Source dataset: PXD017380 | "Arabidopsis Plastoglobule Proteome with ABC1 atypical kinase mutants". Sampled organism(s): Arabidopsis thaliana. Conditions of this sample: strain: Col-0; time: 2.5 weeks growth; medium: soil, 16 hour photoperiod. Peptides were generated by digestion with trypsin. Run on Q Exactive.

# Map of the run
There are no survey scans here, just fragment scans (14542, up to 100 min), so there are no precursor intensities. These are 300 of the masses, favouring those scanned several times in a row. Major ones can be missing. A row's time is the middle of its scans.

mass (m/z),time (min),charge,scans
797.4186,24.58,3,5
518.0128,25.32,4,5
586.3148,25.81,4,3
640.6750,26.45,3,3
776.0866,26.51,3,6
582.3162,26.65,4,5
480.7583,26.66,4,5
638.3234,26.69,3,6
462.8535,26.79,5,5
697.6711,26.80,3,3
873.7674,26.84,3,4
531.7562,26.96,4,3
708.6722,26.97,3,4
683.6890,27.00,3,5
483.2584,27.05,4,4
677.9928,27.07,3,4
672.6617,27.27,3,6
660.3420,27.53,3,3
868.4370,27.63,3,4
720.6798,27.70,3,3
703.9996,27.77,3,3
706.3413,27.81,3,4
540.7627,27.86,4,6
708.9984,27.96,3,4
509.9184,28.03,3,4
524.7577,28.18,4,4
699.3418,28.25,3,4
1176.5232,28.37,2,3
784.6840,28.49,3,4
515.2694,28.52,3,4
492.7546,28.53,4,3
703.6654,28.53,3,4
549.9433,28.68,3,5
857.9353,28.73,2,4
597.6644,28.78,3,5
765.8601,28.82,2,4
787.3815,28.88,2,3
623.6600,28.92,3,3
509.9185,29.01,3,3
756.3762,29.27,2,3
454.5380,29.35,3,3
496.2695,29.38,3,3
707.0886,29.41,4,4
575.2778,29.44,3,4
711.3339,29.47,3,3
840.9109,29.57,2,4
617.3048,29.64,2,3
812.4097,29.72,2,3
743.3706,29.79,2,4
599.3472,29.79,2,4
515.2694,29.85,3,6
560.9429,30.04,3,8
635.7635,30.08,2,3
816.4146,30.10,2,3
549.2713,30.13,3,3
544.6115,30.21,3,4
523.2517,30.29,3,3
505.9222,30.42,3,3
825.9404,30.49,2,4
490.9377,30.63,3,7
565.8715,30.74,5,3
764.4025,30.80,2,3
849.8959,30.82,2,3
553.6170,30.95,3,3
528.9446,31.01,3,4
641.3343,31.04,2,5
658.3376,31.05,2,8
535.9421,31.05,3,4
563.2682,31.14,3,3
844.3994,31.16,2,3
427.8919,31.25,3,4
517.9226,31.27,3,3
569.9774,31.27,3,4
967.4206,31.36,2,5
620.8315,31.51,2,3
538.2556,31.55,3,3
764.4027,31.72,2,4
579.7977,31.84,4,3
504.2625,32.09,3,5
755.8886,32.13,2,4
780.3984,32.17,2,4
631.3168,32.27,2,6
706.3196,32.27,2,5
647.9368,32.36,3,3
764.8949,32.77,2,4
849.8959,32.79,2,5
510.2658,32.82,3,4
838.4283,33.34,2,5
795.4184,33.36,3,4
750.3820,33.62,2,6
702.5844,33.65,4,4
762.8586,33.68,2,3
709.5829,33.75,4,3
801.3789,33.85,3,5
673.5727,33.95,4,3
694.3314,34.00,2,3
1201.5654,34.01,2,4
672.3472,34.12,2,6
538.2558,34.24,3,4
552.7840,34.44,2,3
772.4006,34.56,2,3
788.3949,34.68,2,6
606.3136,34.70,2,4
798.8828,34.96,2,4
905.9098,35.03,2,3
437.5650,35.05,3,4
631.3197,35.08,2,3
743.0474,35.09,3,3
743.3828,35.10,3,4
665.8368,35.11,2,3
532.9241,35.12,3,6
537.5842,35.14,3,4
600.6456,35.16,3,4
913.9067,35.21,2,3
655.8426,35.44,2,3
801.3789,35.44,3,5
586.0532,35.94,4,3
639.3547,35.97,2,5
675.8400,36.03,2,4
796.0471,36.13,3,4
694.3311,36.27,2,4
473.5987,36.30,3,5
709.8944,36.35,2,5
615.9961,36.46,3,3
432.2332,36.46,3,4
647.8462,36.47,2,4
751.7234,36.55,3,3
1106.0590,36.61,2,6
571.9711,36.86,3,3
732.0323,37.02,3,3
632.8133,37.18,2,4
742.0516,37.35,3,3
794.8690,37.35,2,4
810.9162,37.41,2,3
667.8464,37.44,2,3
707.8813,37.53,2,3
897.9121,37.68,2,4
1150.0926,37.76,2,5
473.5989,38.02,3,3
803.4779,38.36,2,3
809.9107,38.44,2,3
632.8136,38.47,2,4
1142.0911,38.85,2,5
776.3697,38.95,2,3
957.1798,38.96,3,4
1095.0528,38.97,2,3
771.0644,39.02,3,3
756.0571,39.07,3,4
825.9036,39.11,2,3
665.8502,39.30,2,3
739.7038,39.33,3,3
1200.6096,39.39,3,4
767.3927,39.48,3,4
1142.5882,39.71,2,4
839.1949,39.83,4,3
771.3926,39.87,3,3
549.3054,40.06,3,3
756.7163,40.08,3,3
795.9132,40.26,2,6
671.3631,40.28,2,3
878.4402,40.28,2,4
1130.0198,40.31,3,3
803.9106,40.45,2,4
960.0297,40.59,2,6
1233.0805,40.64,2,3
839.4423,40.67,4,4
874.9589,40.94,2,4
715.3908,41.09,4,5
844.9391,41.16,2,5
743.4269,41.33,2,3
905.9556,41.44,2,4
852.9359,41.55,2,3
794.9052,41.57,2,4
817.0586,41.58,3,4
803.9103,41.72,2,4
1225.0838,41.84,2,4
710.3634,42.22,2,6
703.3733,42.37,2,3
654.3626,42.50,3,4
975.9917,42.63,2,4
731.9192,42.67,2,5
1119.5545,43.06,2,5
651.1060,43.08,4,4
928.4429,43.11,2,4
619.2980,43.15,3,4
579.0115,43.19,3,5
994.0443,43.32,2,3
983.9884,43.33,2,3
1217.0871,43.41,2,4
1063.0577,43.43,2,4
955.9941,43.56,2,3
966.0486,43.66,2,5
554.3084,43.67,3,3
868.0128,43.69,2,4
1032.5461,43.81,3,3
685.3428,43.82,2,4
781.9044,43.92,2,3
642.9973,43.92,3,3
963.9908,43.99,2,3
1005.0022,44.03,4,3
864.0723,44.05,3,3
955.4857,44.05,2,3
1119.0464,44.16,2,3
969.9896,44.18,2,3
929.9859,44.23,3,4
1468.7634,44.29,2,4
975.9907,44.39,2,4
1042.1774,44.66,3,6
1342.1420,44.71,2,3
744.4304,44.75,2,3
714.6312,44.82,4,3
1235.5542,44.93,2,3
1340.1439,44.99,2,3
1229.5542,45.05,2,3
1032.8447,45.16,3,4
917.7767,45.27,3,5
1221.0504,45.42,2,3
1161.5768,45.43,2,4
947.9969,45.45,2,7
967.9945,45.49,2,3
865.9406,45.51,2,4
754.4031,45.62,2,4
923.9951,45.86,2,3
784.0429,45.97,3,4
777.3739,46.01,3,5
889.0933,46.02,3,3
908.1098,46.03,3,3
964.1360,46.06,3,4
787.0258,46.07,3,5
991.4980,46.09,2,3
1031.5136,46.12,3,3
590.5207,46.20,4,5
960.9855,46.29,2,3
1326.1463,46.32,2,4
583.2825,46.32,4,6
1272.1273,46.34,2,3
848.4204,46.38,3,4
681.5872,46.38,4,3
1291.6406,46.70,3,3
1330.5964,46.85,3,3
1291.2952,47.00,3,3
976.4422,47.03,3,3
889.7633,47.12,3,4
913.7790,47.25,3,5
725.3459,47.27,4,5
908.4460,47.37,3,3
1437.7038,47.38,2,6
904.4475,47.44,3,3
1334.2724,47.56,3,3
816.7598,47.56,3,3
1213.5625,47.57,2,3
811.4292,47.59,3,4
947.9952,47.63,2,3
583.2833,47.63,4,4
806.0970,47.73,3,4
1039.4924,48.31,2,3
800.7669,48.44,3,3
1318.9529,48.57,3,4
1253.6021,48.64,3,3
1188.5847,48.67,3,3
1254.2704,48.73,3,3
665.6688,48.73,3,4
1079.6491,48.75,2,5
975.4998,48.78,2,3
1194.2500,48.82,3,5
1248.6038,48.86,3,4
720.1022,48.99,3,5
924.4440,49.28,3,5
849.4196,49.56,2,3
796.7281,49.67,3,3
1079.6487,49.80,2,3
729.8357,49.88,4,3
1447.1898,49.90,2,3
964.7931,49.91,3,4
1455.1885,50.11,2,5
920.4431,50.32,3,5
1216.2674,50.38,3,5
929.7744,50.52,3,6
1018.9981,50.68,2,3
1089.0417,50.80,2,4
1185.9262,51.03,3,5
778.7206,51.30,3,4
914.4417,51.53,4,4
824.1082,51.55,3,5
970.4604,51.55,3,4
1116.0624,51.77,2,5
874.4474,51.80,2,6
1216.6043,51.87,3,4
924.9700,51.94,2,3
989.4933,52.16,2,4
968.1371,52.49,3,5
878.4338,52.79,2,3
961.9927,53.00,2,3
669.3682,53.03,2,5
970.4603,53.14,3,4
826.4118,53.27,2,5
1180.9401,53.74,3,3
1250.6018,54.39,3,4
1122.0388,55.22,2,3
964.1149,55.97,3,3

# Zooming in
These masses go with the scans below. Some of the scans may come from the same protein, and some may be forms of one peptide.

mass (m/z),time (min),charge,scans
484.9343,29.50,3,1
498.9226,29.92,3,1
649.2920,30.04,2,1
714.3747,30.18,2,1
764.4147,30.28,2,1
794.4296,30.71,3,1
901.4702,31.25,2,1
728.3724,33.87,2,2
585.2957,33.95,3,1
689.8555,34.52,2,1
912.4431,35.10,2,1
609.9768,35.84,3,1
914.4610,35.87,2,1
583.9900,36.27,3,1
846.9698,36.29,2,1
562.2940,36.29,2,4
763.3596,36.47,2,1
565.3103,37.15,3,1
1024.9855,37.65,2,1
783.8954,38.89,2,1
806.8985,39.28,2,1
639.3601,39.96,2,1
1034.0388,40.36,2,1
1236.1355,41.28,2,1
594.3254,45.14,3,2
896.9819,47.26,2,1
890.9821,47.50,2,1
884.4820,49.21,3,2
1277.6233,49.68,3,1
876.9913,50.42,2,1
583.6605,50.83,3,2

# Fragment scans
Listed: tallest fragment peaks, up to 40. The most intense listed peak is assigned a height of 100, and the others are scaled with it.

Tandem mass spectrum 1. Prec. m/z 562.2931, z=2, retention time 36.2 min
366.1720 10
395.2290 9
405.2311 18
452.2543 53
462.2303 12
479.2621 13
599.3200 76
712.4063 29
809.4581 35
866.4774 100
Best candidate: EQGPLFGFTK
ID confidence: 99%
Marked peaks:
366.1720 10 ?
395.2290 9 y3
405.2311 18 y7^2
452.2543 53 y4
462.2303 12 ?
479.2621 13 ?
599.3200 76 y5
712.4063 29 y6
809.4581 35 y7
866.4774 100 y8

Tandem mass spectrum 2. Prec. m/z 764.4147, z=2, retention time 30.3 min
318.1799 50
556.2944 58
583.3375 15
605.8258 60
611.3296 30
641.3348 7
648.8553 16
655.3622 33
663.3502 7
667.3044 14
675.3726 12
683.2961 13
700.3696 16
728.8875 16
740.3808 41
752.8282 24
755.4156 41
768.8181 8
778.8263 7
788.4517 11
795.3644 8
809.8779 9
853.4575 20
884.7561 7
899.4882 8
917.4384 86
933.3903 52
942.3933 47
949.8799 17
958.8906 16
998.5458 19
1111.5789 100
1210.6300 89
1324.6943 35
Best candidate: AFVVH[Carbamidomethyl]ELKDDLGK
ID confidence: 75%
Marked peaks:
318.1799 50 b3
556.2944 58 y9^2
583.3375 15 a5
605.8258 60 y10^2
611.3296 30 b5
641.3348 7 ?
648.8553 16 ?
655.3622 33 y11^2
663.3502 7 ?
667.3044 14 ?
675.3726 12 y6
683.2961 13 ?
700.3696 16 ?
728.8875 16 y12^2
740.3808 41 b6
752.8282 24 ?
755.4156 41 precursor-H2O^2
768.8181 8 ?
778.8263 7 ?
788.4517 11 y7
795.3644 8 ?
809.8779 9 ?
853.4575 20 b7
884.7561 7 ?
899.4882 8 y8-H2O
917.4384 86 ?
933.3903 52 ?
942.3933 47 ?
949.8799 17 ?
958.8906 16 ?
998.5458 19 ?
1111.5789 100 y9
1210.6300 89 y10
1324.6943 35 b11

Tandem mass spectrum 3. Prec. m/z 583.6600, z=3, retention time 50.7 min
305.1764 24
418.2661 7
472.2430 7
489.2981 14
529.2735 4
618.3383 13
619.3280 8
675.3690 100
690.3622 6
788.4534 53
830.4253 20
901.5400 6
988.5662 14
Best candidate: VAMIGFAASLLGEALTGK
ID confidence: 99%
Marked peaks:
305.1764 24 y3
418.2661 7 y4
472.2430 7 ?
489.2981 14 y5
529.2735 4 ?
618.3383 13 y6
619.3280 8 b6
675.3690 100 y7
690.3622 6 b7
788.4534 53 y8
830.4253 20 b9-H2O
901.5400 6 y9
988.5662 14 y10

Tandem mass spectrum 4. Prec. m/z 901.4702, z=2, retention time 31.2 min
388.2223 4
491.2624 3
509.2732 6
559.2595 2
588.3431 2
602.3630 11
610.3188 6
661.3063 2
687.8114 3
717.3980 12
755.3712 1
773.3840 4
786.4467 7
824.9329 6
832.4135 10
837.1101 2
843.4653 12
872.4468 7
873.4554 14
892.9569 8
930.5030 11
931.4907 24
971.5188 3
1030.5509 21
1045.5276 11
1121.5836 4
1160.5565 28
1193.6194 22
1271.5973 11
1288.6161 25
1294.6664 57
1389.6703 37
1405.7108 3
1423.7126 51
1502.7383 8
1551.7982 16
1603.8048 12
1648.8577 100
Best candidate: VVTLTQDDSGPTTVNVR
ID confidence: 99%
Marked peaks:
388.2223 4 ?
491.2624 3 ?
509.2732 6 ?
559.2595 2 ?
588.3431 2 y5
602.3630 11 ?
610.3188 6 ?
661.3063 2 ?
687.8114 3 ?
717.3980 12 ?
755.3712 1 ?
773.3840 4 ?
786.4467 7 y7
824.9329 6 ?
832.4135 10 ?
837.1101 2 ?
843.4653 12 y8
872.4468 7 b8
873.4554 14 ?
892.9569 8 precursor-NH3^2
930.5030 11 y9
931.4907 24 ?
971.5188 3 ?
1030.5509 21 ?
1045.5276 11 y10
1121.5836 4 ?
1160.5565 28 y11
1193.6194 22 ?
1271.5973 11 y12-NH3
1288.6161 25 y12
1294.6664 57 ?
1389.6703 37 y13
1405.7108 3 ?
1423.7126 51 ?
1502.7383 8 y14
1551.7982 16 ?
1603.8048 12 y15
1648.8577 100 ?

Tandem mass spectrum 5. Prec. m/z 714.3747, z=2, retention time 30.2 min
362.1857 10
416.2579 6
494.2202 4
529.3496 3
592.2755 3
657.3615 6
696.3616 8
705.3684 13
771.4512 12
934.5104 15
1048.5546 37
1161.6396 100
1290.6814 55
Best candidate: HELNYNQIALGR
ID confidence: 99%
Marked peaks:
362.1857 10 b3-H2O
416.2579 6 y4
494.2202 4 ?
529.3496 3 y5
592.2755 3 ?
657.3615 6 ?
696.3616 8 ?
705.3684 13 precursor-H2O^2
771.4512 12 y7
934.5104 15 y8
1048.5546 37 y9
1161.6396 100 y10
1290.6814 55 y11

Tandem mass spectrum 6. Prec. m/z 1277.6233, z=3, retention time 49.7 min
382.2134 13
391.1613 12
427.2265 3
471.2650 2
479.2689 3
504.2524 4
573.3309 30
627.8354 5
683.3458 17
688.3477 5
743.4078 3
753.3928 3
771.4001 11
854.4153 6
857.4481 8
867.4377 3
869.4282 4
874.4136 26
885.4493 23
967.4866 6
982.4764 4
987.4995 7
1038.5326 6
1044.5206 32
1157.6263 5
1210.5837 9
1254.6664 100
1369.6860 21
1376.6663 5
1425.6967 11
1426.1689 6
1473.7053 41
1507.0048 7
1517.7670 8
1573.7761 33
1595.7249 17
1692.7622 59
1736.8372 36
Best candidate: ATW[Dioxidation]LPGLNPPPYLDGNLAGDYGFDPLGLGEDPESLK
ID confidence: 40%
Marked peaks:
382.2134 13 ?
391.1613 12 b3
427.2265 3 ?
471.2650 2 ?
479.2689 3 ?
504.2524 4 b4
573.3309 30 y5
627.8354 5 y12^2
683.3458 17 ?
688.3477 5 y6
743.4078 3 a7
753.3928 3 b7-H2O
771.4001 11 b7
854.4153 6 ?
857.4481 8 a8
867.4377 3 b8-H2O
869.4282 4 ?
874.4136 26 y8
885.4493 23 b8
967.4866 6 ?
982.4764 4 ?
987.4995 7 y9
1038.5326 6 ?
1044.5206 32 y10
1157.6263 5 y11
1210.5837 9 ?
1254.6664 100 y12
1369.6860 21 y13
1376.6663 5 y26^2
1425.6967 11 ?
1426.1689 6 ?
1473.7053 41 y28^2
1507.0048 7 ?
1517.7670 8 ?
1573.7761 33 y15
1595.7249 17 ?
1692.7622 59 ?
1736.8372 36 y16

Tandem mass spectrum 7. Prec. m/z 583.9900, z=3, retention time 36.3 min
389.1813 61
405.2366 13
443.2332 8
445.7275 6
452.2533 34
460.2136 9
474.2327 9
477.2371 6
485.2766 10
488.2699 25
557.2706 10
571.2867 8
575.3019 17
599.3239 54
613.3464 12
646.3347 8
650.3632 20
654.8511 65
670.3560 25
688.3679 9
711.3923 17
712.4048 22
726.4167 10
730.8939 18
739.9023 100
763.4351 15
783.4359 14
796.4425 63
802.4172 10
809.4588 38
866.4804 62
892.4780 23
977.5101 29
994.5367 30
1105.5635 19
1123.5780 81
Compared with scan 1, the neutral mass is about 626.38 Da heavier. Shared peaks include that scan's y4, y5, y6, y7, y7^2 and y8.
Best candidate: SALGLK[Carbamidomethyl]EQGPLFGFTK
ID confidence: 90%
Marked peaks:
389.1813 61 ?
405.2366 13 y7^2
443.2332 8 ?
445.7275 6 ?
452.2533 34 y4
460.2136 9 ?
474.2327 9 ?
477.2371 6 ?
485.2766 10 ?
488.2699 25 ?
557.2706 10 ?
571.2867 8 ?
575.3019 17 ?
599.3239 54 y5
613.3464 12 ?
646.3347 8 y11-NH3^2
650.3632 20 ?
654.8511 65 y11^2
670.3560 25 ?
688.3679 9 ?
711.3923 17 y12^2
712.4048 22 y6
726.4167 10 ?
730.8939 18 y13-H2O^2
739.9023 100 y13^2
763.4351 15 ?
783.4359 14 ?
796.4425 63 y14^2
802.4172 10 b15^2
809.4588 38 y7
866.4804 62 y8
892.4780 23 ?
977.5101 29 y9-NH3
994.5367 30 y9
1105.5635 19 y10-H2O
1123.5780 81 y10

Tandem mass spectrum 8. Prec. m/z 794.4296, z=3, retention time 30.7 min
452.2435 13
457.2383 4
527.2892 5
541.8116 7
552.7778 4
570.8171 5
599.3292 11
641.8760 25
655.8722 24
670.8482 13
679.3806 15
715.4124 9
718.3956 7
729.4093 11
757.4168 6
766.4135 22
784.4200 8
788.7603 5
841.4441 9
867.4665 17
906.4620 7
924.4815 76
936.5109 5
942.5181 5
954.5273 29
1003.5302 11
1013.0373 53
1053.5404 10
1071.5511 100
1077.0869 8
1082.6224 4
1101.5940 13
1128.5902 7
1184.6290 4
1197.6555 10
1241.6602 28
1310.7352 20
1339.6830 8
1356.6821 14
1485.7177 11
Best candidate: VEKPKSKVEDGIFGTSGGIGFTK
ID confidence: 99%
Marked peaks:
452.2435 13 ?
457.2383 4 ?
527.2892 5 ?
541.8116 7 ?
552.7778 4 ?
570.8171 5 b10^2
599.3292 11 b11^2
641.8760 25 ?
655.8722 24 b12^2
670.8482 13 ?
679.3806 15 y7
715.4124 9 ?
718.3956 7 y21^3
729.4093 11 b13^2
757.4168 6 ?
766.4135 22 y8
784.4200 8 ?
788.7603 5 precursor-NH3^3
841.4441 9 ?
867.4665 17 y9
906.4620 7 y10-H2O
924.4815 76 y10
936.5109 5 ?
942.5181 5 ?
954.5273 29 ?
1003.5302 11 ?
1013.0373 53 y20^2
1053.5404 10 y11-H2O
1071.5511 100 y11
1077.0869 8 y21^2
1082.6224 4 ?
1101.5940 13 ?
1128.5902 7 ?
1184.6290 4 y12
1197.6555 10 b11
1241.6602 28 y13
1310.7352 20 b12
1339.6830 8 ?
1356.6821 14 y14
1485.7177 11 y15

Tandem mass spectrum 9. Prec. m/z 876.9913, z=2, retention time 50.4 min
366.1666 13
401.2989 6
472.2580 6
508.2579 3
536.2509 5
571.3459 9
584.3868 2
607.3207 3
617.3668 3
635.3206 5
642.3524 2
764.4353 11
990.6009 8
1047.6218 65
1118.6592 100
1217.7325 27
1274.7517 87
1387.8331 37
Best candidate: FAM[Oxidation]LGVAGILFTDLLR
ID confidence: 99%
Marked peaks:
366.1666 13 ?
401.2989 6 ?
472.2580 6 b5-CH4SO
508.2579 3 a5
536.2509 5 b5
571.3459 9 ?
584.3868 2 ?
607.3207 3 ?
617.3668 3 y5
635.3206 5 b6
642.3524 2 ?
764.4353 11 y6
990.6009 8 y8
1047.6218 65 y9
1118.6592 100 y10
1217.7325 27 y11
1274.7517 87 y12
1387.8331 37 y13

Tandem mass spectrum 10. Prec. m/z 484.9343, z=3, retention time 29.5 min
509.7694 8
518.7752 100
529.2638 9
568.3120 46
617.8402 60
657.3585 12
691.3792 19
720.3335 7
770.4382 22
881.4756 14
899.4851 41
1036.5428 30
Best candidate: AFVVHELKD[Dehydrated]DLGK
ID confidence: 45%
Runners-up: AFVVHELKDD[Dehydrated]LGK, probability 45%
Positional isomers that this scan does not fully resolve.
Marked peaks for the first candidate:
509.7694 8 y9-H2O^2
518.7752 100 y9^2
529.2638 9 y5
568.3120 46 y10^2
617.8402 60 y11^2
657.3585 12 y6
691.3792 19 y12^2
720.3335 7 ?
770.4382 22 y7
881.4756 14 y8-H2O
899.4851 41 y8
1036.5428 30 y9

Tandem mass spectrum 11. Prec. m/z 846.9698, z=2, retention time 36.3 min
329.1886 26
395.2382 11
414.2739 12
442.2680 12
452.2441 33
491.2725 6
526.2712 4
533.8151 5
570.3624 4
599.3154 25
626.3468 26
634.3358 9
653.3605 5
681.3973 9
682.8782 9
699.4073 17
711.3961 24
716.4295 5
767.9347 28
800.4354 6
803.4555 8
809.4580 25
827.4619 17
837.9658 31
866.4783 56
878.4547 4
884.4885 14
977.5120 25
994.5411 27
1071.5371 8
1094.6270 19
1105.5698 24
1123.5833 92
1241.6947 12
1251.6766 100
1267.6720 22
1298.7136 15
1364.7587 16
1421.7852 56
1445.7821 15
Against scan 7, the neutral mass is about 57.02 Da lighter. Recurring here: that scan's y5, y7, y8, y9 and y10. Moved by the same mass, divided by the ion's charge: that scan's y11^2 to 626.3468, y12^2 to 682.8782, y13^2 to 711.3961, y14^2 to 767.9347.
Best candidate: SALGLKEQGPLFGFTK
ID confidence: 99%
Marked peaks:
329.1886 26 ?
395.2382 11 ?
414.2739 12 a5
442.2680 12 b5
452.2441 33 ?
491.2725 6 b10^2
526.2712 4 ?
533.8151 5 ?
570.3624 4 b6
599.3154 25 y5
626.3468 26 y11^2
634.3358 9 ?
653.3605 5 ?
681.3973 9 b7-H2O
682.8782 9 y12^2
699.4073 17 b7
711.3961 24 y13^2
716.4295 5 ?
767.9347 28 y14^2
800.4354 6 ?
803.4555 8 y15^2
809.4580 25 y7
827.4619 17 b8
837.9658 31 precursor-H2O^2
866.4783 56 y8
878.4547 4 ?
884.4885 14 b9
977.5120 25 y9-NH3
994.5411 27 y9
1071.5371 8 ?
1094.6270 19 b11
1105.5698 24 y10-H2O
1123.5833 92 y10
1241.6947 12 b12
1251.6766 100 y11
1267.6720 22 ?
1298.7136 15 b13
1364.7587 16 y12
1421.7852 56 y13
1445.7821 15 b14

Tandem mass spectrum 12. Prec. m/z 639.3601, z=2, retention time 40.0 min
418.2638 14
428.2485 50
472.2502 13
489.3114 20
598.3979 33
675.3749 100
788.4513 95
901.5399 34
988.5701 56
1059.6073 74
Against scan 3, this peptide measures about 471.25 Da lighter. The peaks in common include scan 3's y4, y7, y8, y9 and y10.
Best candidate: FAASLLGEALTGK
ID confidence: 99%
Marked peaks:
418.2638 14 y4
428.2485 50 ?
472.2502 13 b5-H2O
489.3114 20 y5
598.3979 33 ?
675.3749 100 y7
788.4513 95 y8
901.5399 34 y9
988.5701 56 y10
1059.6073 74 y11

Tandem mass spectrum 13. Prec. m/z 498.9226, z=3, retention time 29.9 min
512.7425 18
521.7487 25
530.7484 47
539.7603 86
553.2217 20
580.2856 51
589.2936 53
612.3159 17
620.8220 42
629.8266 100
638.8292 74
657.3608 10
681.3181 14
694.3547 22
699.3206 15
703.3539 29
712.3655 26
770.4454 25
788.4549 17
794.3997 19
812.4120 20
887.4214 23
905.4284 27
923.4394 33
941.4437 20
Best candidate: AFVVHELKDDLGK with an aluminium ion in place of three protons (+23.958 Da) (unlocalised)
ID confidence: 90%
Marked peaks:
512.7425 18 ?
521.7487 25 ?
530.7484 47 ?
539.7603 86 y9^2
553.2217 20 y5-H2O
580.2856 51 y10-H2O^2
589.2936 53 y10^2
612.3159 17 ?
620.8220 42 ?
629.8266 100 y11-H2O^2
638.8292 74 y11^2
657.3608 10 ?
681.3181 14 y6-H2O
694.3547 22 ?
699.3206 15 y6
703.3539 29 y12-H2O^2
712.3655 26 y12^2
770.4454 25 ?
788.4549 17 ?
794.3997 19 y7-H2O
812.4120 20 y7
887.4214 23 ?
905.4284 27 ?
923.4394 33 y8-H2O
941.4437 20 y8

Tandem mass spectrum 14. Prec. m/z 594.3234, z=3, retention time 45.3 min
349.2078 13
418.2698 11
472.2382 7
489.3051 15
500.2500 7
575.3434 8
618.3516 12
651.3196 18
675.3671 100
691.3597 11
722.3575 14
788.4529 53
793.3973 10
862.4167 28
Best candidate: VAM[Dioxidation]IGFAASLLGEALTGK
ID confidence: 35%
Marked peaks:
349.2078 13 ?
418.2698 11 y4
472.2382 7 ?
489.3051 15 y5
500.2500 7 ?
575.3434 8 ?
618.3516 12 y6
651.3196 18 b6
675.3671 100 y7
691.3597 11 ?
722.3575 14 b7
788.4529 53 y8
793.3973 10 b8
862.4167 28 b9-H2O

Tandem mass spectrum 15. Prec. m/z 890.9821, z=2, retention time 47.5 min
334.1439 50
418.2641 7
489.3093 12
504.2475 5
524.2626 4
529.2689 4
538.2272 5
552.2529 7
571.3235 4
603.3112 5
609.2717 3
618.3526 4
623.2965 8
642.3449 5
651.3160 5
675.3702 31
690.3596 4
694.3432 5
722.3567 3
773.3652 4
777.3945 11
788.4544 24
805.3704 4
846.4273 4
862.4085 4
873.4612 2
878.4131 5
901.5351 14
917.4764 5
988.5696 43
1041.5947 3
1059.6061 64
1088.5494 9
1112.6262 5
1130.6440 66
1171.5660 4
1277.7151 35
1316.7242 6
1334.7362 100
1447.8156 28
Relative to scan 3, this peptide measures about 31.99 Da heavier. Recurring here: that scan's y4, y5, y6, y7, y8, y9 and y10. Moved by the same mass: scan 3's b6 to 651.3160, b7 to 722.3567.
Best candidate: VAM[Dioxidation]IGFAASLLGEALTGK
ID confidence: 85%
Marked peaks:
334.1439 50 b3
418.2641 7 y4
489.3093 12 y5
504.2475 5 b5
524.2626 4 ?
529.2689 4 ?
538.2272 5 ?
552.2529 7 ?
571.3235 4 ?
603.3112 5 ?
609.2717 3 ?
618.3526 4 y6
623.2965 8 ?
642.3449 5 ?
651.3160 5 b6
675.3702 31 y7
690.3596 4 ?
694.3432 5 ?
722.3567 3 b7
773.3652 4 ?
777.3945 11 ?
788.4544 24 y8
805.3704 4 ?
846.4273 4 ?
862.4085 4 b9-H2O
873.4612 2 ?
878.4131 5 ?
901.5351 14 y9
917.4764 5 ?
988.5696 43 y10
1041.5947 3 y11-H2O
1059.6061 64 y11
1088.5494 9 ?
1112.6262 5 y12-H2O
1130.6440 66 y12
1171.5660 4 ?
1277.7151 35 y13
1316.7242 6 y14-H2O
1334.7362 100 y14
1447.8156 28 y15

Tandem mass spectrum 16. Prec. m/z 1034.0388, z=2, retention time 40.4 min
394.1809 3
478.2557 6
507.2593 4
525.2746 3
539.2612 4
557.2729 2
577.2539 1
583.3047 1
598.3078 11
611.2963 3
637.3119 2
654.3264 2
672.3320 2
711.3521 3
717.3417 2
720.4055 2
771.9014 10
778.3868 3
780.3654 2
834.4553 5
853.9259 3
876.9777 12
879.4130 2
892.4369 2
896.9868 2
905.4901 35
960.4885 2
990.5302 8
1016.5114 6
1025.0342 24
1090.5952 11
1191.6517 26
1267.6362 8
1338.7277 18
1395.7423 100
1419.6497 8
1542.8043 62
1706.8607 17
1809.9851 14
Compared with scan 1, this peptide measures about 943.49 Da heavier. Moved by the same mass, divided by the ion's charge: that scan's y3 to 1338.7277 (y11 here), y4 to 1395.7423 (y12 here), y5 to 1542.8043 (y13 here), y7^2 to 876.9777 (y15^2 here), y8 to 1809.9851 (y16 here).
Best candidate: EQGPLFGFTK[Carbamidomethyl]ANELFVGR
ID confidence: 70%
Marked peaks:
394.1809 3 ?
478.2557 6 ?
507.2593 4 b5-H2O
525.2746 3 b5
539.2612 4 ?
557.2729 2 ?
577.2539 1 ?
583.3047 1 ?
598.3078 11 ?
611.2963 3 ?
637.3119 2 ?
654.3264 2 b6-H2O
672.3320 2 b6
711.3521 3 b7-H2O
717.3417 2 ?
720.4055 2 y6
771.9014 10 y13^2
778.3868 3 ?
780.3654 2 ?
834.4553 5 y7
853.9259 3 ?
876.9777 12 y15^2
879.4130 2 ?
892.4369 2 ?
896.9868 2 y16-NH3^2
905.4901 35 y8
960.4885 2 ?
990.5302 8 ?
1016.5114 6 ?
1025.0342 24 precursor-H2O^2
1090.5952 11 y9
1191.6517 26 y10
1267.6362 8 ?
1338.7277 18 y11
1395.7423 100 y12
1419.6497 8 ?
1542.8043 62 y13
1706.8607 17 ?
1809.9851 14 y16

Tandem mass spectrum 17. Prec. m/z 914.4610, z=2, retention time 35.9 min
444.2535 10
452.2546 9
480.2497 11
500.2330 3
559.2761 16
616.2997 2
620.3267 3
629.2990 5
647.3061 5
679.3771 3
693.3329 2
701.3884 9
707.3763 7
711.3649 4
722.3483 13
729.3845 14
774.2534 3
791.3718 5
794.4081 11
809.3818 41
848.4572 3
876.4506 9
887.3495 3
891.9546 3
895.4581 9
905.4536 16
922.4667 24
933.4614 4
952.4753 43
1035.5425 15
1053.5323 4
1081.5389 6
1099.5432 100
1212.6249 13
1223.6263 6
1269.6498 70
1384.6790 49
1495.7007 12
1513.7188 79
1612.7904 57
Best candidate: SKVEDGIFGTSGGIGFT[Formyl]K
ID confidence: 50%
Runners-up: SKVEDGIFGTS[Formyl]GGIGFTK, probability 30%
Positional isomers that this scan does not fully resolve.
Marked peaks for the first candidate:
444.2535 10 b4
452.2546 9 ?
480.2497 11 y4
500.2330 3 ?
559.2761 16 b5
616.2997 2 b6
620.3267 3 ?
629.2990 5 ?
647.3061 5 ?
679.3771 3 ?
693.3329 2 ?
701.3884 9 a7
707.3763 7 y7
711.3649 4 b7-H2O
722.3483 13 ?
729.3845 14 b7
774.2534 3 ?
791.3718 5 ?
794.4081 11 y8
809.3818 41 ?
848.4572 3 a8
876.4506 9 b8
887.3495 3 ?
891.9546 3 ?
895.4581 9 y9
905.4536 16 precursor-H2O^2
922.4667 24 ?
933.4614 4 b9
952.4753 43 y10
1035.5425 15 ?
1053.5323 4 ?
1081.5389 6 y11-H2O
1099.5432 100 y11
1212.6249 13 y12
1223.6263 6 ?
1269.6498 70 y13
1384.6790 49 y14
1495.7007 12 y15-H2O
1513.7188 79 y15
1612.7904 57 y16

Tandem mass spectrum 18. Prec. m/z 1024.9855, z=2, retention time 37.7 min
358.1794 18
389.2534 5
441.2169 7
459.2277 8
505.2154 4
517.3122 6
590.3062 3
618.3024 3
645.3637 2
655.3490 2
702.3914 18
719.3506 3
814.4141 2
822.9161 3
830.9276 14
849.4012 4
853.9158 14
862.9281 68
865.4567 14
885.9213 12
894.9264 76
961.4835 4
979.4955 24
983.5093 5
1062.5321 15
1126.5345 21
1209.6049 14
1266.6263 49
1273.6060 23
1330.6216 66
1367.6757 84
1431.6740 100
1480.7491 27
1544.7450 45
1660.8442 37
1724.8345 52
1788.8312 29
Best candidate: M[Dioxidation]LPMITGFM[Oxidation]NYGQQTLR
ID confidence: 45%
Runners-up: MLPM[Dioxidation]ITGFM[Oxidation]NYGQQTLR, probability 40%
Positional isomers that this scan does not fully resolve.
Marked peaks for the first candidate:
358.1794 18 ?
389.2534 5 y3
441.2169 7 ?
459.2277 8 ?
505.2154 4 b4
517.3122 6 y4
590.3062 3 a5
618.3024 3 b5
645.3637 2 y5
655.3490 2 ?
702.3914 18 y6
719.3506 3 b6
814.4141 2 ?
822.9161 3 ?
830.9276 14 ?
849.4012 4 ?
853.9158 14 ?
862.9281 68 ?
865.4567 14 y7
885.9213 12 ?
894.9264 76 ?
961.4835 4 y8-H2O
979.4955 24 y8
983.5093 5 ?
1062.5321 15 y9-CH4SO
1126.5345 21 y9
1209.6049 14 y10-CH4SO
1266.6263 49 y11-CH4SO
1273.6060 23 y10
1330.6216 66 y11
1367.6757 84 y12-CH4SO
1431.6740 100 y12
1480.7491 27 ?
1544.7450 45 y13
1660.8442 37 ?
1724.8345 52 ?
1788.8312 29 ?

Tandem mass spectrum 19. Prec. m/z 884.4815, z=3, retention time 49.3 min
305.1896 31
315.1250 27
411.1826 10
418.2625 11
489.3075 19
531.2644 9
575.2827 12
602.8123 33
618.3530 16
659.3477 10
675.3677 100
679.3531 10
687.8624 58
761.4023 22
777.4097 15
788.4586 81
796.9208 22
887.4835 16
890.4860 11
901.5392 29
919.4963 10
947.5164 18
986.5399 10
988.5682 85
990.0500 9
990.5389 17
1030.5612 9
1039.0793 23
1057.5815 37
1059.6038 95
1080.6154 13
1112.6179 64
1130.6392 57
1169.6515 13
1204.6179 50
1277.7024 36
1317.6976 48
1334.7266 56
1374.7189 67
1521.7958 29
Compared with scan 3, the neutral mass is about 902.46 Da heavier. Shared peaks include scan 3's y4, y5, y6, y7, y8, y9 and y10. Moved by the same mass: that scan's b6 to 1521.7958 (b14 here).
Best candidate: ANELFVGRVAM[Oxidation]IGFAASLLGEALTGK
ID confidence: 99%
Marked peaks:
305.1896 31 ?
315.1250 27 b3
411.1826 10 b4-NH3
418.2625 11 y4
489.3075 19 y5
531.2644 9 ?
575.2827 12 b5
602.8123 33 b11^2
618.3530 16 y6
659.3477 10 b12^2
675.3677 100 y7
679.3531 10 b13-NH3^2
687.8624 58 b13^2
761.4023 22 b14^2
777.4097 15 ?
788.4586 81 y8
796.9208 22 b15^2
887.4835 16 b8
890.4860 11 ?
901.5392 29 y9
919.4963 10 ?
947.5164 18 ?
986.5399 10 b9
988.5682 85 y10
990.0500 9 ?
990.5389 17 ?
1030.5612 9 y21-NH3^2
1039.0793 23 y21^2
1057.5815 37 b10
1059.6038 95 y11
1080.6154 13 y22-CH4SO^2
1112.6179 64 y22^2
1130.6392 57 y12
1169.6515 13 ?
1204.6179 50 b11
1277.7024 36 y13
1317.6976 48 b12
1334.7266 56 y14
1374.7189 67 b13
1521.7958 29 b14

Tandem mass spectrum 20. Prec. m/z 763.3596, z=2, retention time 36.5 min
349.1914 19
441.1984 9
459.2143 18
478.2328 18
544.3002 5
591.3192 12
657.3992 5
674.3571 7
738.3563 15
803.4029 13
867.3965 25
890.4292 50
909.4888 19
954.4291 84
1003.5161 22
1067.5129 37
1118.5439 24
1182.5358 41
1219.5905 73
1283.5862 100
Best candidate: IETDLSEM[Oxidation]IEAMK
ID confidence: 99%
Marked peaks:
349.1914 19 y3
441.1984 9 b4-H2O
459.2143 18 b4
478.2328 18 y4
544.3002 5 ?
591.3192 12 y5
657.3992 5 ?
674.3571 7 y6-CH4SO
738.3563 15 y6
803.4029 13 y7-CH4SO
867.3965 25 y7
890.4292 50 y8-CH4SO
909.4888 19 ?
954.4291 84 y8
1003.5161 22 y9-CH4SO
1067.5129 37 y9
1118.5439 24 y10-CH4SO
1182.5358 41 y10
1219.5905 73 y11-CH4SO
1283.5862 100 y11

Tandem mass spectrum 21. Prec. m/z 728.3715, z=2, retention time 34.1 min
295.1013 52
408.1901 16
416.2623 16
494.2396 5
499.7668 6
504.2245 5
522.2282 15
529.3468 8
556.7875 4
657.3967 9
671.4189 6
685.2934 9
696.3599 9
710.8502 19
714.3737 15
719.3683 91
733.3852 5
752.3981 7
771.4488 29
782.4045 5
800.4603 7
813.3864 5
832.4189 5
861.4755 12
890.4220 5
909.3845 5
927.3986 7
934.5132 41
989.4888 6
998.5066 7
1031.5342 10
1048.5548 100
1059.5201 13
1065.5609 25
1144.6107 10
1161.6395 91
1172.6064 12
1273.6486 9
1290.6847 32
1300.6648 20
Compared with scan 5, the neutral mass is about 27.99 Da heavier. Shared peaks include that scan's y4, y5, y7, y8, y9, y10 and y11.
Best candidate: [Formyl]-HELNYNQIALGR
ID confidence: 90%
Marked peaks:
295.1013 52 b2
408.1901 16 b3
416.2623 16 y4
494.2396 5 a4
499.7668 6 ?
504.2245 5 b4-H2O
522.2282 15 b4
529.3468 8 y5
556.7875 4 ?
657.3967 9 ?
671.4189 6 ?
685.2934 9 b5
696.3599 9 ?
710.8502 19 ?
714.3737 15 ?
719.3683 91 precursor-H2O^2
733.3852 5 ?
752.3981 7 ?
771.4488 29 y7
782.4045 5 ?
800.4603 7 ?
813.3864 5 ?
832.4189 5 ?
861.4755 12 ?
890.4220 5 ?
909.3845 5 b7-H2O
927.3986 7 b7
934.5132 41 y8
989.4888 6 ?
998.5066 7 ?
1031.5342 10 y9-NH3
1048.5548 100 y9
1059.5201 13 ?
1065.5609 25 ?
1144.6107 10 y10-NH3
1161.6395 91 y10
1172.6064 12 ?
1273.6486 9 y11-NH3
1290.6847 32 y11
1300.6648 20 ?

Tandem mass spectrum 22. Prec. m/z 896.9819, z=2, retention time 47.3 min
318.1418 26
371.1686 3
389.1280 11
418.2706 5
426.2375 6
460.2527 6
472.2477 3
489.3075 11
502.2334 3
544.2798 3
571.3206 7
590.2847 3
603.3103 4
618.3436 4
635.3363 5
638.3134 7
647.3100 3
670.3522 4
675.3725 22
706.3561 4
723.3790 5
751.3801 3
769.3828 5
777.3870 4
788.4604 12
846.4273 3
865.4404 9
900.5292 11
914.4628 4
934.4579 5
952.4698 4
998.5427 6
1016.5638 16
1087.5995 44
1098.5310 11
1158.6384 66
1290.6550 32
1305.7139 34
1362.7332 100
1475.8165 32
Relative to scan 3, this peptide measures about 43.99 Da heavier. The peaks in common include scan 3's y4, y5, y6, y7 and y8.
Best candidate: VAM[Oxidation]IGFAAS[Formyl]LLGEALTGK
ID confidence: 80%
Marked peaks:
318.1418 26 ?
371.1686 3 ?
389.1280 11 ?
418.2706 5 y4
426.2375 6 ?
460.2527 6 ?
472.2477 3 ?
489.3075 11 y5
502.2334 3 ?
544.2798 3 ?
571.3206 7 ?
590.2847 3 ?
603.3103 4 ?
618.3436 4 y6
635.3363 5 ?
638.3134 7 ?
647.3100 3 ?
670.3522 4 ?
675.3725 22 y7
706.3561 4 b7
723.3790 5 ?
751.3801 3 ?
769.3828 5 ?
777.3870 4 b8
788.4604 12 y8
846.4273 3 ?
865.4404 9 ?
900.5292 11 ?
914.4628 4 ?
934.4579 5 ?
952.4698 4 ?
998.5427 6 y10-H2O
1016.5638 16 y10
1087.5995 44 y11
1098.5310 11 ?
1158.6384 66 y12
1290.6550 32 ?
1305.7139 34 y13
1362.7332 100 y14
1475.8165 32 y15

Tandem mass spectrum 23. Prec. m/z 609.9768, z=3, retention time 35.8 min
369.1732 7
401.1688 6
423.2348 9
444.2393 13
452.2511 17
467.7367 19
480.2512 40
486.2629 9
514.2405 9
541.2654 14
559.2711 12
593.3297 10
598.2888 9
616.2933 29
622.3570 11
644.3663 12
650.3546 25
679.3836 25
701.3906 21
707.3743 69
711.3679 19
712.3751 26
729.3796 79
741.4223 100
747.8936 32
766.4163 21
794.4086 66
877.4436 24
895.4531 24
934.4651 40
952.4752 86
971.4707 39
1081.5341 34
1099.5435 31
Best candidate: SKVEDGIFGTSGGIGFT[Formyl]K
ID confidence: 80%
Marked peaks:
369.1732 7 ?
401.1688 6 internal VEDG
423.2348 9 ?
444.2393 13 ?
452.2511 17 ?
467.7367 19 y10-H2O^2
480.2512 40 y4
486.2629 9 ?
514.2405 9 ?
541.2654 14 b5-H2O
559.2711 12 b5
593.3297 10 y5
598.2888 9 b6-H2O
616.2933 29 b6
622.3570 11 ?
644.3663 12 ?
650.3546 25 y6
679.3836 25 ?
701.3906 21 ?
707.3743 69 y7
711.3679 19 b7-H2O
712.3751 26 ?
729.3796 79 b7
741.4223 100 ?
747.8936 32 ?
766.4163 21 ?
794.4086 66 y8
877.4436 24 y9-H2O
895.4531 24 y9
934.4651 40 y10-H2O
952.4752 86 y10
971.4707 39 ?
1081.5341 34 y11-H2O
1099.5435 31 y11

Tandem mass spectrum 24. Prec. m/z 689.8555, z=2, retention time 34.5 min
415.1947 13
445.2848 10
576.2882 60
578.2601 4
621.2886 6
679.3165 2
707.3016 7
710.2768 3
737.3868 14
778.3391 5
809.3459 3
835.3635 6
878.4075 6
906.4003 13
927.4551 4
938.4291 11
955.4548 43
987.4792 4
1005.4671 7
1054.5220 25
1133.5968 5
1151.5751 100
Best candidate: NLPVW[Dioxidation]YEAGAVK
ID confidence: 90%
Marked peaks:
415.1947 13 ?
445.2848 10 y5
576.2882 60 y10^2
578.2601 4 internal PVW[Dioxidation]Y
621.2886 6 ?
679.3165 2 ?
707.3016 7 internal PVW[Dioxidation]YE
710.2768 3 ?
737.3868 14 y7
778.3391 5 internal PVW[Dioxidation]YEA
809.3459 3 ?
835.3635 6 ?
878.4075 6 ?
906.4003 13 ?
927.4551 4 ?
938.4291 11 y8-NH3
955.4548 43 y8
987.4792 4 ?
1005.4671 7 b8
1054.5220 25 y9
1133.5968 5 ?
1151.5751 100 y10

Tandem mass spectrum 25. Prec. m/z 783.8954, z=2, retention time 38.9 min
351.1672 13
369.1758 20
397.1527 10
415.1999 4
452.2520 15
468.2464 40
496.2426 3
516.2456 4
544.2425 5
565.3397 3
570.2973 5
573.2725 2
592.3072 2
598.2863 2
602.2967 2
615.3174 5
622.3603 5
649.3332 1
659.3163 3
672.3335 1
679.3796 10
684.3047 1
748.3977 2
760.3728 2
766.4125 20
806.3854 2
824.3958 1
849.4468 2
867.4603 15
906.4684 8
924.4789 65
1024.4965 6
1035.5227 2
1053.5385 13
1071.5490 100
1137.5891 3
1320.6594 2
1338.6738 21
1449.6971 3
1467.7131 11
Compared with scan 8, this peptide measures about 814.49 Da lighter. Shared peaks include scan 8's y7, y8, y9, y10 and y11. Shifted by that mass: scan 8's b12 to 496.2426 (b5 here).
Best candidate: VED[Dehydrated]GIFGTSGGIGFTK
ID confidence: 85%
Marked peaks:
351.1672 13 ?
369.1758 20 ?
397.1527 10 ?
415.1999 4 internal D[Dehydrated]GIF
452.2520 15 y4
468.2464 40 a5
496.2426 3 b5
516.2456 4 ?
544.2425 5 ?
565.3397 3 y5
570.2973 5 ?
573.2725 2 ?
592.3072 2 ?
598.2863 2 ?
602.2967 2 ?
615.3174 5 ?
622.3603 5 y6
649.3332 1 ?
659.3163 3 ?
672.3335 1 ?
679.3796 10 y7
684.3047 1 ?
748.3977 2 y8-H2O
760.3728 2 ?
766.4125 20 y8
806.3854 2 ?
824.3958 1 ?
849.4468 2 y9-H2O
867.4603 15 y9
906.4684 8 y10-H2O
924.4789 65 y10
1024.4965 6 ?
1035.5227 2 ?
1053.5385 13 y11-H2O
1071.5490 100 y11
1137.5891 3 ?
1320.6594 2 y14-H2O
1338.6738 21 y14
1449.6971 3 y15-H2O
1467.7131 11 y15

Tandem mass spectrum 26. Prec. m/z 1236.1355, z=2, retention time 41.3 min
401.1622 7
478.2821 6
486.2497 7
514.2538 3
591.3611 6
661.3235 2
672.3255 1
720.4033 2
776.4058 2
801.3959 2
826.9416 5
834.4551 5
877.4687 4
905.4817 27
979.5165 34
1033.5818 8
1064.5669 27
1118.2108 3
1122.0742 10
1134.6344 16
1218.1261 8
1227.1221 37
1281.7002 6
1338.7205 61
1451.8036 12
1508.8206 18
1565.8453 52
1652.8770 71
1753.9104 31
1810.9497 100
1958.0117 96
Best candidate: VEDGIFGTSGGIGFTKANELFVGR
ID confidence: 99%
Marked peaks:
401.1622 7 b4
478.2821 6 y4
486.2497 7 ?
514.2538 3 b5
591.3611 6 y5
661.3235 2 b6
672.3255 1 ?
720.4033 2 y6
776.4058 2 ?
801.3959 2 ?
826.9416 5 y16^2
834.4551 5 y7
877.4687 4 y17^2
905.4817 27 y8
979.5165 34 y19^2
1033.5818 8 y9
1064.5669 27 y21^2
1118.2108 3 ?
1122.0742 10 y22^2
1134.6344 16 y10
1218.1261 8 ?
1227.1221 37 precursor-H2O^2
1281.7002 6 y11
1338.7205 61 y12
1451.8036 12 y13
1508.8206 18 y14
1565.8453 52 y15
1652.8770 71 y16
1753.9104 31 y17
1810.9497 100 y18
1958.0117 96 y19

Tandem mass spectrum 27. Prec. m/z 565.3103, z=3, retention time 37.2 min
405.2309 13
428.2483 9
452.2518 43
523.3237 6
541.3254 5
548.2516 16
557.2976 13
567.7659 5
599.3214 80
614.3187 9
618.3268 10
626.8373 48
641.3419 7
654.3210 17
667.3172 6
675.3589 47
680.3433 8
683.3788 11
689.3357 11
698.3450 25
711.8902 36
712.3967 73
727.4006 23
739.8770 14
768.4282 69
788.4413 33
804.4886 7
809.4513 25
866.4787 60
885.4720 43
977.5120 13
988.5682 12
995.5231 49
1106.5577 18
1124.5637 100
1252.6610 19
Against scan 11, the neutral mass is about 0.98 Da heavier. Shared peaks include that scan's y5, y7 and y8. Moved by the same mass, divided by the ion's charge: that scan's b9 to 885.4720, y9 to 995.5231, y10 to 1124.5637, y11 to 1252.6610, y11^2 to 626.8373.
Best candidate: SALGLKEQ[Deamidated]GPLFGFTK
ID confidence: 99%
Marked peaks:
405.2309 13 y7^2
428.2483 9 internal GLKE
452.2518 43 y4
523.3237 6 ?
541.3254 5 ?
548.2516 16 ?
557.2976 13 ?
567.7659 5 ?
599.3214 80 y5
614.3187 9 ?
618.3268 10 y11-NH3^2
626.8373 48 y11^2
641.3419 7 b13-H2O^2
654.3210 17 ?
667.3172 6 ?
675.3589 47 ?
680.3433 8 ?
683.3788 11 y12^2
689.3357 11 ?
698.3450 25 ?
711.8902 36 y13^2
712.3967 73 y6
727.4006 23 ?
739.8770 14 ?
768.4282 69 y14^2
788.4413 33 ?
804.4886 7 ?
809.4513 25 y7
866.4787 60 y8
885.4720 43 b9
977.5120 13 y9-H2O
988.5682 12 ?
995.5231 49 y9
1106.5577 18 y10-H2O
1124.5637 100 y10
1252.6610 19 y11

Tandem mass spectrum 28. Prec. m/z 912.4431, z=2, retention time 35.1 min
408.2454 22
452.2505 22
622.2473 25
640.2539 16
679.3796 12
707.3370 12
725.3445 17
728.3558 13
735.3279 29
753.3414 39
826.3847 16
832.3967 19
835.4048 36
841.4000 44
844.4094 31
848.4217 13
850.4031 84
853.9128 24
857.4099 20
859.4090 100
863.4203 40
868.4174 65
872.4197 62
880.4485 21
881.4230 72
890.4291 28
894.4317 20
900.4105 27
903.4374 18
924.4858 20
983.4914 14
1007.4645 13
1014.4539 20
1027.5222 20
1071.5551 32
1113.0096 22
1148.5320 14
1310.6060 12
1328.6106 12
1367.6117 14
Best candidate: SKVEDGIFGTSGGIGFTK + an aluminium ion in place of three protons (+23.958 Da) (site open)
ID confidence: 40%
Marked peaks:
408.2454 22 ?
452.2505 22 y4
622.2473 25 b6-H2O
640.2539 16 b6
679.3796 12 y7
707.3370 12 ?
725.3445 17 a7
728.3558 13 ?
735.3279 29 b7-H2O
753.3414 39 b7
826.3847 16 ?
832.3967 19 ?
835.4048 36 ?
841.4000 44 ?
844.4094 31 ?
848.4217 13 ?
850.4031 84 ?
853.9128 24 ?
857.4099 20 ?
859.4090 100 ?
863.4203 40 ?
868.4174 65 ?
872.4197 62 a8
880.4485 21 ?
881.4230 72 ?
890.4291 28 ?
894.4317 20 ?
900.4105 27 b8
903.4374 18 precursor-H2O^2
924.4858 20 y10
983.4914 14 ?
1007.4645 13 ?
1014.4539 20 ?
1027.5222 20 ?
1071.5551 32 y11
1113.0096 22 ?
1148.5320 14 ?
1310.6060 12 ?
1328.6106 12 ?
1367.6117 14 ?

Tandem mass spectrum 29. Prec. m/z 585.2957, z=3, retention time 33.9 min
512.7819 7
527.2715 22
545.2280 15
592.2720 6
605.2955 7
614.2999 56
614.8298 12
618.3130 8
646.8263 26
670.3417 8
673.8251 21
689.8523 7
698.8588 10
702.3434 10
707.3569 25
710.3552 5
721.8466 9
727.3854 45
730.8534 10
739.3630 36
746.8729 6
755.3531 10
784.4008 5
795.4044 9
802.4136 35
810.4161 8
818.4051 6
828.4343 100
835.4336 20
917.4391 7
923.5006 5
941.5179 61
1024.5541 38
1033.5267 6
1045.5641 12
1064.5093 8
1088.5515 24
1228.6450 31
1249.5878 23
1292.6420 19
Best candidate: YIGQGFM[Oxidation]ITLSHTNR
ID confidence: 99%
Marked peaks:
512.7819 7 ?
527.2715 22 y4
545.2280 15 ?
592.2720 6 ?
605.2955 7 ?
614.2999 56 y5
614.8298 12 y11-CH4SO^2
618.3130 8 y10^2
646.8263 26 y11^2
670.3417 8 ?
673.8251 21 b12-H2O^2
689.8523 7 ?
698.8588 10 ?
702.3434 10 y12-NH3^2
707.3569 25 ?
710.3552 5 y6-NH3
721.8466 9 ?
727.3854 45 y6
730.8534 10 y13-NH3^2
739.3630 36 y13^2
746.8729 6 ?
755.3531 10 ?
784.4008 5 ?
795.4044 9 ?
802.4136 35 ?
810.4161 8 y7-H2O
818.4051 6 ?
828.4343 100 y7
835.4336 20 ?
917.4391 7 ?
923.5006 5 y8-H2O
941.5179 61 y8
1024.5541 38 y9-CH4SO
1033.5267 6 ?
1045.5641 12 ?
1064.5093 8 ?
1088.5515 24 y9
1228.6450 31 y11-CH4SO
1249.5878 23 ?
1292.6420 19 y11

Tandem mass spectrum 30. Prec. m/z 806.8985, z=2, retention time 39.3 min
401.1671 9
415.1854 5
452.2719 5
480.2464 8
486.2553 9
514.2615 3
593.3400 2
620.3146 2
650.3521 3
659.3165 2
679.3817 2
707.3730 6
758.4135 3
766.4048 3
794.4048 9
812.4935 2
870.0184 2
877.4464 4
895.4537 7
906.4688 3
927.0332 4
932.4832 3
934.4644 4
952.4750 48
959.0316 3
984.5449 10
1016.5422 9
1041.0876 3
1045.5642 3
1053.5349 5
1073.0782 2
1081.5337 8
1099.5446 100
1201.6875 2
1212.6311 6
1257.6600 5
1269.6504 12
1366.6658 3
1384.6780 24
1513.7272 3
Against scan 26, this peptide measures about 858.47 Da lighter. Shared peaks include scan 26's b4. Shifted by that mass: scan 26's y12 to 480.2464 (y4 here), y14 to 650.3521 (y6 here), y15 to 707.3730 (y7 here), y16 to 794.4048 (y8 here), y17 to 895.4537 (y9 here).
Best candidate: VEDGIFGTSGGIGFT[Formyl]K
ID confidence: 85%
Marked peaks:
401.1671 9 b4
415.1854 5 internal EDGI
452.2719 5 ?
480.2464 8 y4
486.2553 9 ?
514.2615 3 ?
593.3400 2 ?
620.3146 2 ?
650.3521 3 y6
659.3165 2 ?
679.3817 2 ?
707.3730 6 y7
758.4135 3 ?
766.4048 3 ?
794.4048 9 y8
812.4935 2 ?
870.0184 2 ?
877.4464 4 y9-H2O
895.4537 7 y9
906.4688 3 ?
927.0332 4 ?
932.4832 3 ?
934.4644 4 y10-H2O
952.4750 48 y10
959.0316 3 ?
984.5449 10 ?
1016.5422 9 ?
1041.0876 3 ?
1045.5642 3 ?
1053.5349 5 ?
1073.0782 2 ?
1081.5337 8 y11-H2O
1099.5446 100 y11
1201.6875 2 ?
1212.6311 6 y12
1257.6600 5 ?
1269.6504 12 y13
1366.6658 3 y14-H2O
1384.6780 24 y14
1513.7272 3 y15

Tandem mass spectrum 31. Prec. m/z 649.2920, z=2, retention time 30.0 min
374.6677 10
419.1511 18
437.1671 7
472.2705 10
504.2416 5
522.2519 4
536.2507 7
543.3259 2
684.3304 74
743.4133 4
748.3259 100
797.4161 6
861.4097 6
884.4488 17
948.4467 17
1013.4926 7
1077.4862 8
Best candidate: GYESIPDM[Oxidation]VDR
ID confidence: 99%
Marked peaks:
374.6677 10 y6^2
419.1511 18 b4-H2O
437.1671 7 b4
472.2705 10 ?
504.2416 5 ?
522.2519 4 ?
536.2507 7 y4
543.3259 2 ?
684.3304 74 y6-CH4SO
743.4133 4 ?
748.3259 100 y6
797.4161 6 y7-CH4SO
861.4097 6 y7
884.4488 17 y8-CH4SO
948.4467 17 y8
1013.4926 7 y9-CH4SO
1077.4862 8 y9

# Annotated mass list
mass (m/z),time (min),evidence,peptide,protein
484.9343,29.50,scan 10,AFVVHELKD[Dehydrated]DLGK (site uncertain),CSD2
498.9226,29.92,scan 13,"AFVVHELKDDLGK and an aluminium ion in place of three protons (+23.958 Da), position not fixed by the fragments",CSD2
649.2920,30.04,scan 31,GYESIPDM[Oxidation]VDR,ndhT
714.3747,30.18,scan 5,HELNYNQIALGR,ndhI
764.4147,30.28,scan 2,AFVVH[Carbamidomethyl]ELKDDLGK (uncertain),"CSD2, if the peptide is right"
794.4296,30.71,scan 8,VEKPKSKVEDGIFGTSGGIGFTK,PSBS
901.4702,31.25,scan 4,VVTLTQDDSGPTTVNVR,CSD2
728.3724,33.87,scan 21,[Formyl]-HELNYNQIALGR,ndhI
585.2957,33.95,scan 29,YIGQGFM[Oxidation]ITLSHTNR,ndhI
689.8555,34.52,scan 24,NLPVW[Dioxidation]YEAGAVK,LHCA5
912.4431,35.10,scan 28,"SKVEDGIFGTSGGIGFTK and an aluminium ion in place of three protons (+23.958 Da), position not fixed by the fragments (only a guess)","PSBS, if the peptide is right"
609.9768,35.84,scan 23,SKVEDGIFGTSGGIGFT[Formyl]K (uncertain),"PSBS, if the peptide is right"
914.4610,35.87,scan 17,SKVEDGIFGTSGGIGFT[Formyl]K (site uncertain),PSBS
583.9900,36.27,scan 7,SALGLK[Carbamidomethyl]EQGPLFGFTK,PSBS
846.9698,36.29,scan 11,SALGLKEQGPLFGFTK,PSBS
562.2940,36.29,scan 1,EQGPLFGFTK,PSBS
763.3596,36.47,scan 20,IETDLSEM[Oxidation]IEAMK,At5g13450
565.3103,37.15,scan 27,SALGLKEQ[Deamidated]GPLFGFTK,PSBS
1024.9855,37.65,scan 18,M[Dioxidation]LPMITGFM[Oxidation]NYGQQTLR (site uncertain),ndhI
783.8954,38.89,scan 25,VED[Dehydrated]GIFGTSGGIGFTK,PSBS
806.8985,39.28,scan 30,VEDGIFGTSGGIGFT[Formyl]K,PSBS
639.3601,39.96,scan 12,FAASLLGEALTGK,PSBS
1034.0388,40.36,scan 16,EQGPLFGFTK[Carbamidomethyl]ANELFVGR (uncertain),"PSBS, if the peptide is right"
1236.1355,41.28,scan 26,VEDGIFGTSGGIGFTKANELFVGR,PSBS
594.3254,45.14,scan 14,VAM[Dioxidation]IGFAASLLGEALTGK (only a guess),"PSBS, if the peptide is right"
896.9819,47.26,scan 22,VAM[Oxidation]IGFAAS[Formyl]LLGEALTGK (uncertain),"PSBS, if the peptide is right"
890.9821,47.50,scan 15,VAM[Dioxidation]IGFAASLLGEALTGK,PSBS
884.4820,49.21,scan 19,ANELFVGRVAM[Oxidation]IGFAASLLGEALTGK,PSBS
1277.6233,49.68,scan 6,ATW[Dioxidation]LPGLNPPPYLDGNLAGDYGFDPLGLGEDPESLK (only a guess),"LHCA5, if the peptide is right"
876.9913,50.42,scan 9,FAM[Oxidation]LGVAGILFTDLLR,LHCA5
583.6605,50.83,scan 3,VAMIGFAASLLGEALTGK,PSBS

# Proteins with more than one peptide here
- Scans 1, 3, 7, 8, 11, 12, 15, 17, 19, 25, 26, 27 and 30: 9 peptides of Photosystem II 22 kDa protein, chloroplastic (PSBS, Q9XF91). These scans cover residues 65-113 and 176-191 of its 265 residues. Scans 14, 16, 22, 23 and 28 may belong here too.
- Scans 4, 10 and 13: 2 peptides of Superoxide dismutase [Cu-Zn] 2, chloroplastic (CSD2, O78310). These scans cover residues 80-96 and 178-190 of its 216 residues. Scan 2 may belong here too.
- Scans 5, 18, 21 and 29: 3 peptides of NAD(P)H-quinone oxidoreductase subunit I, chloroplastic (ndhI, P56755). These scans cover residues 1-17, 21-35 and 133-144 of its 172 residues.
- Scans 9 and 24: 2 peptides of Photosystem I chlorophyll a/b-binding protein 5, chloroplastic (LHCA5, Q9C639). These scans cover residues 94-109 and 115-126 of its 256 residues. Scan 6 may belong here too.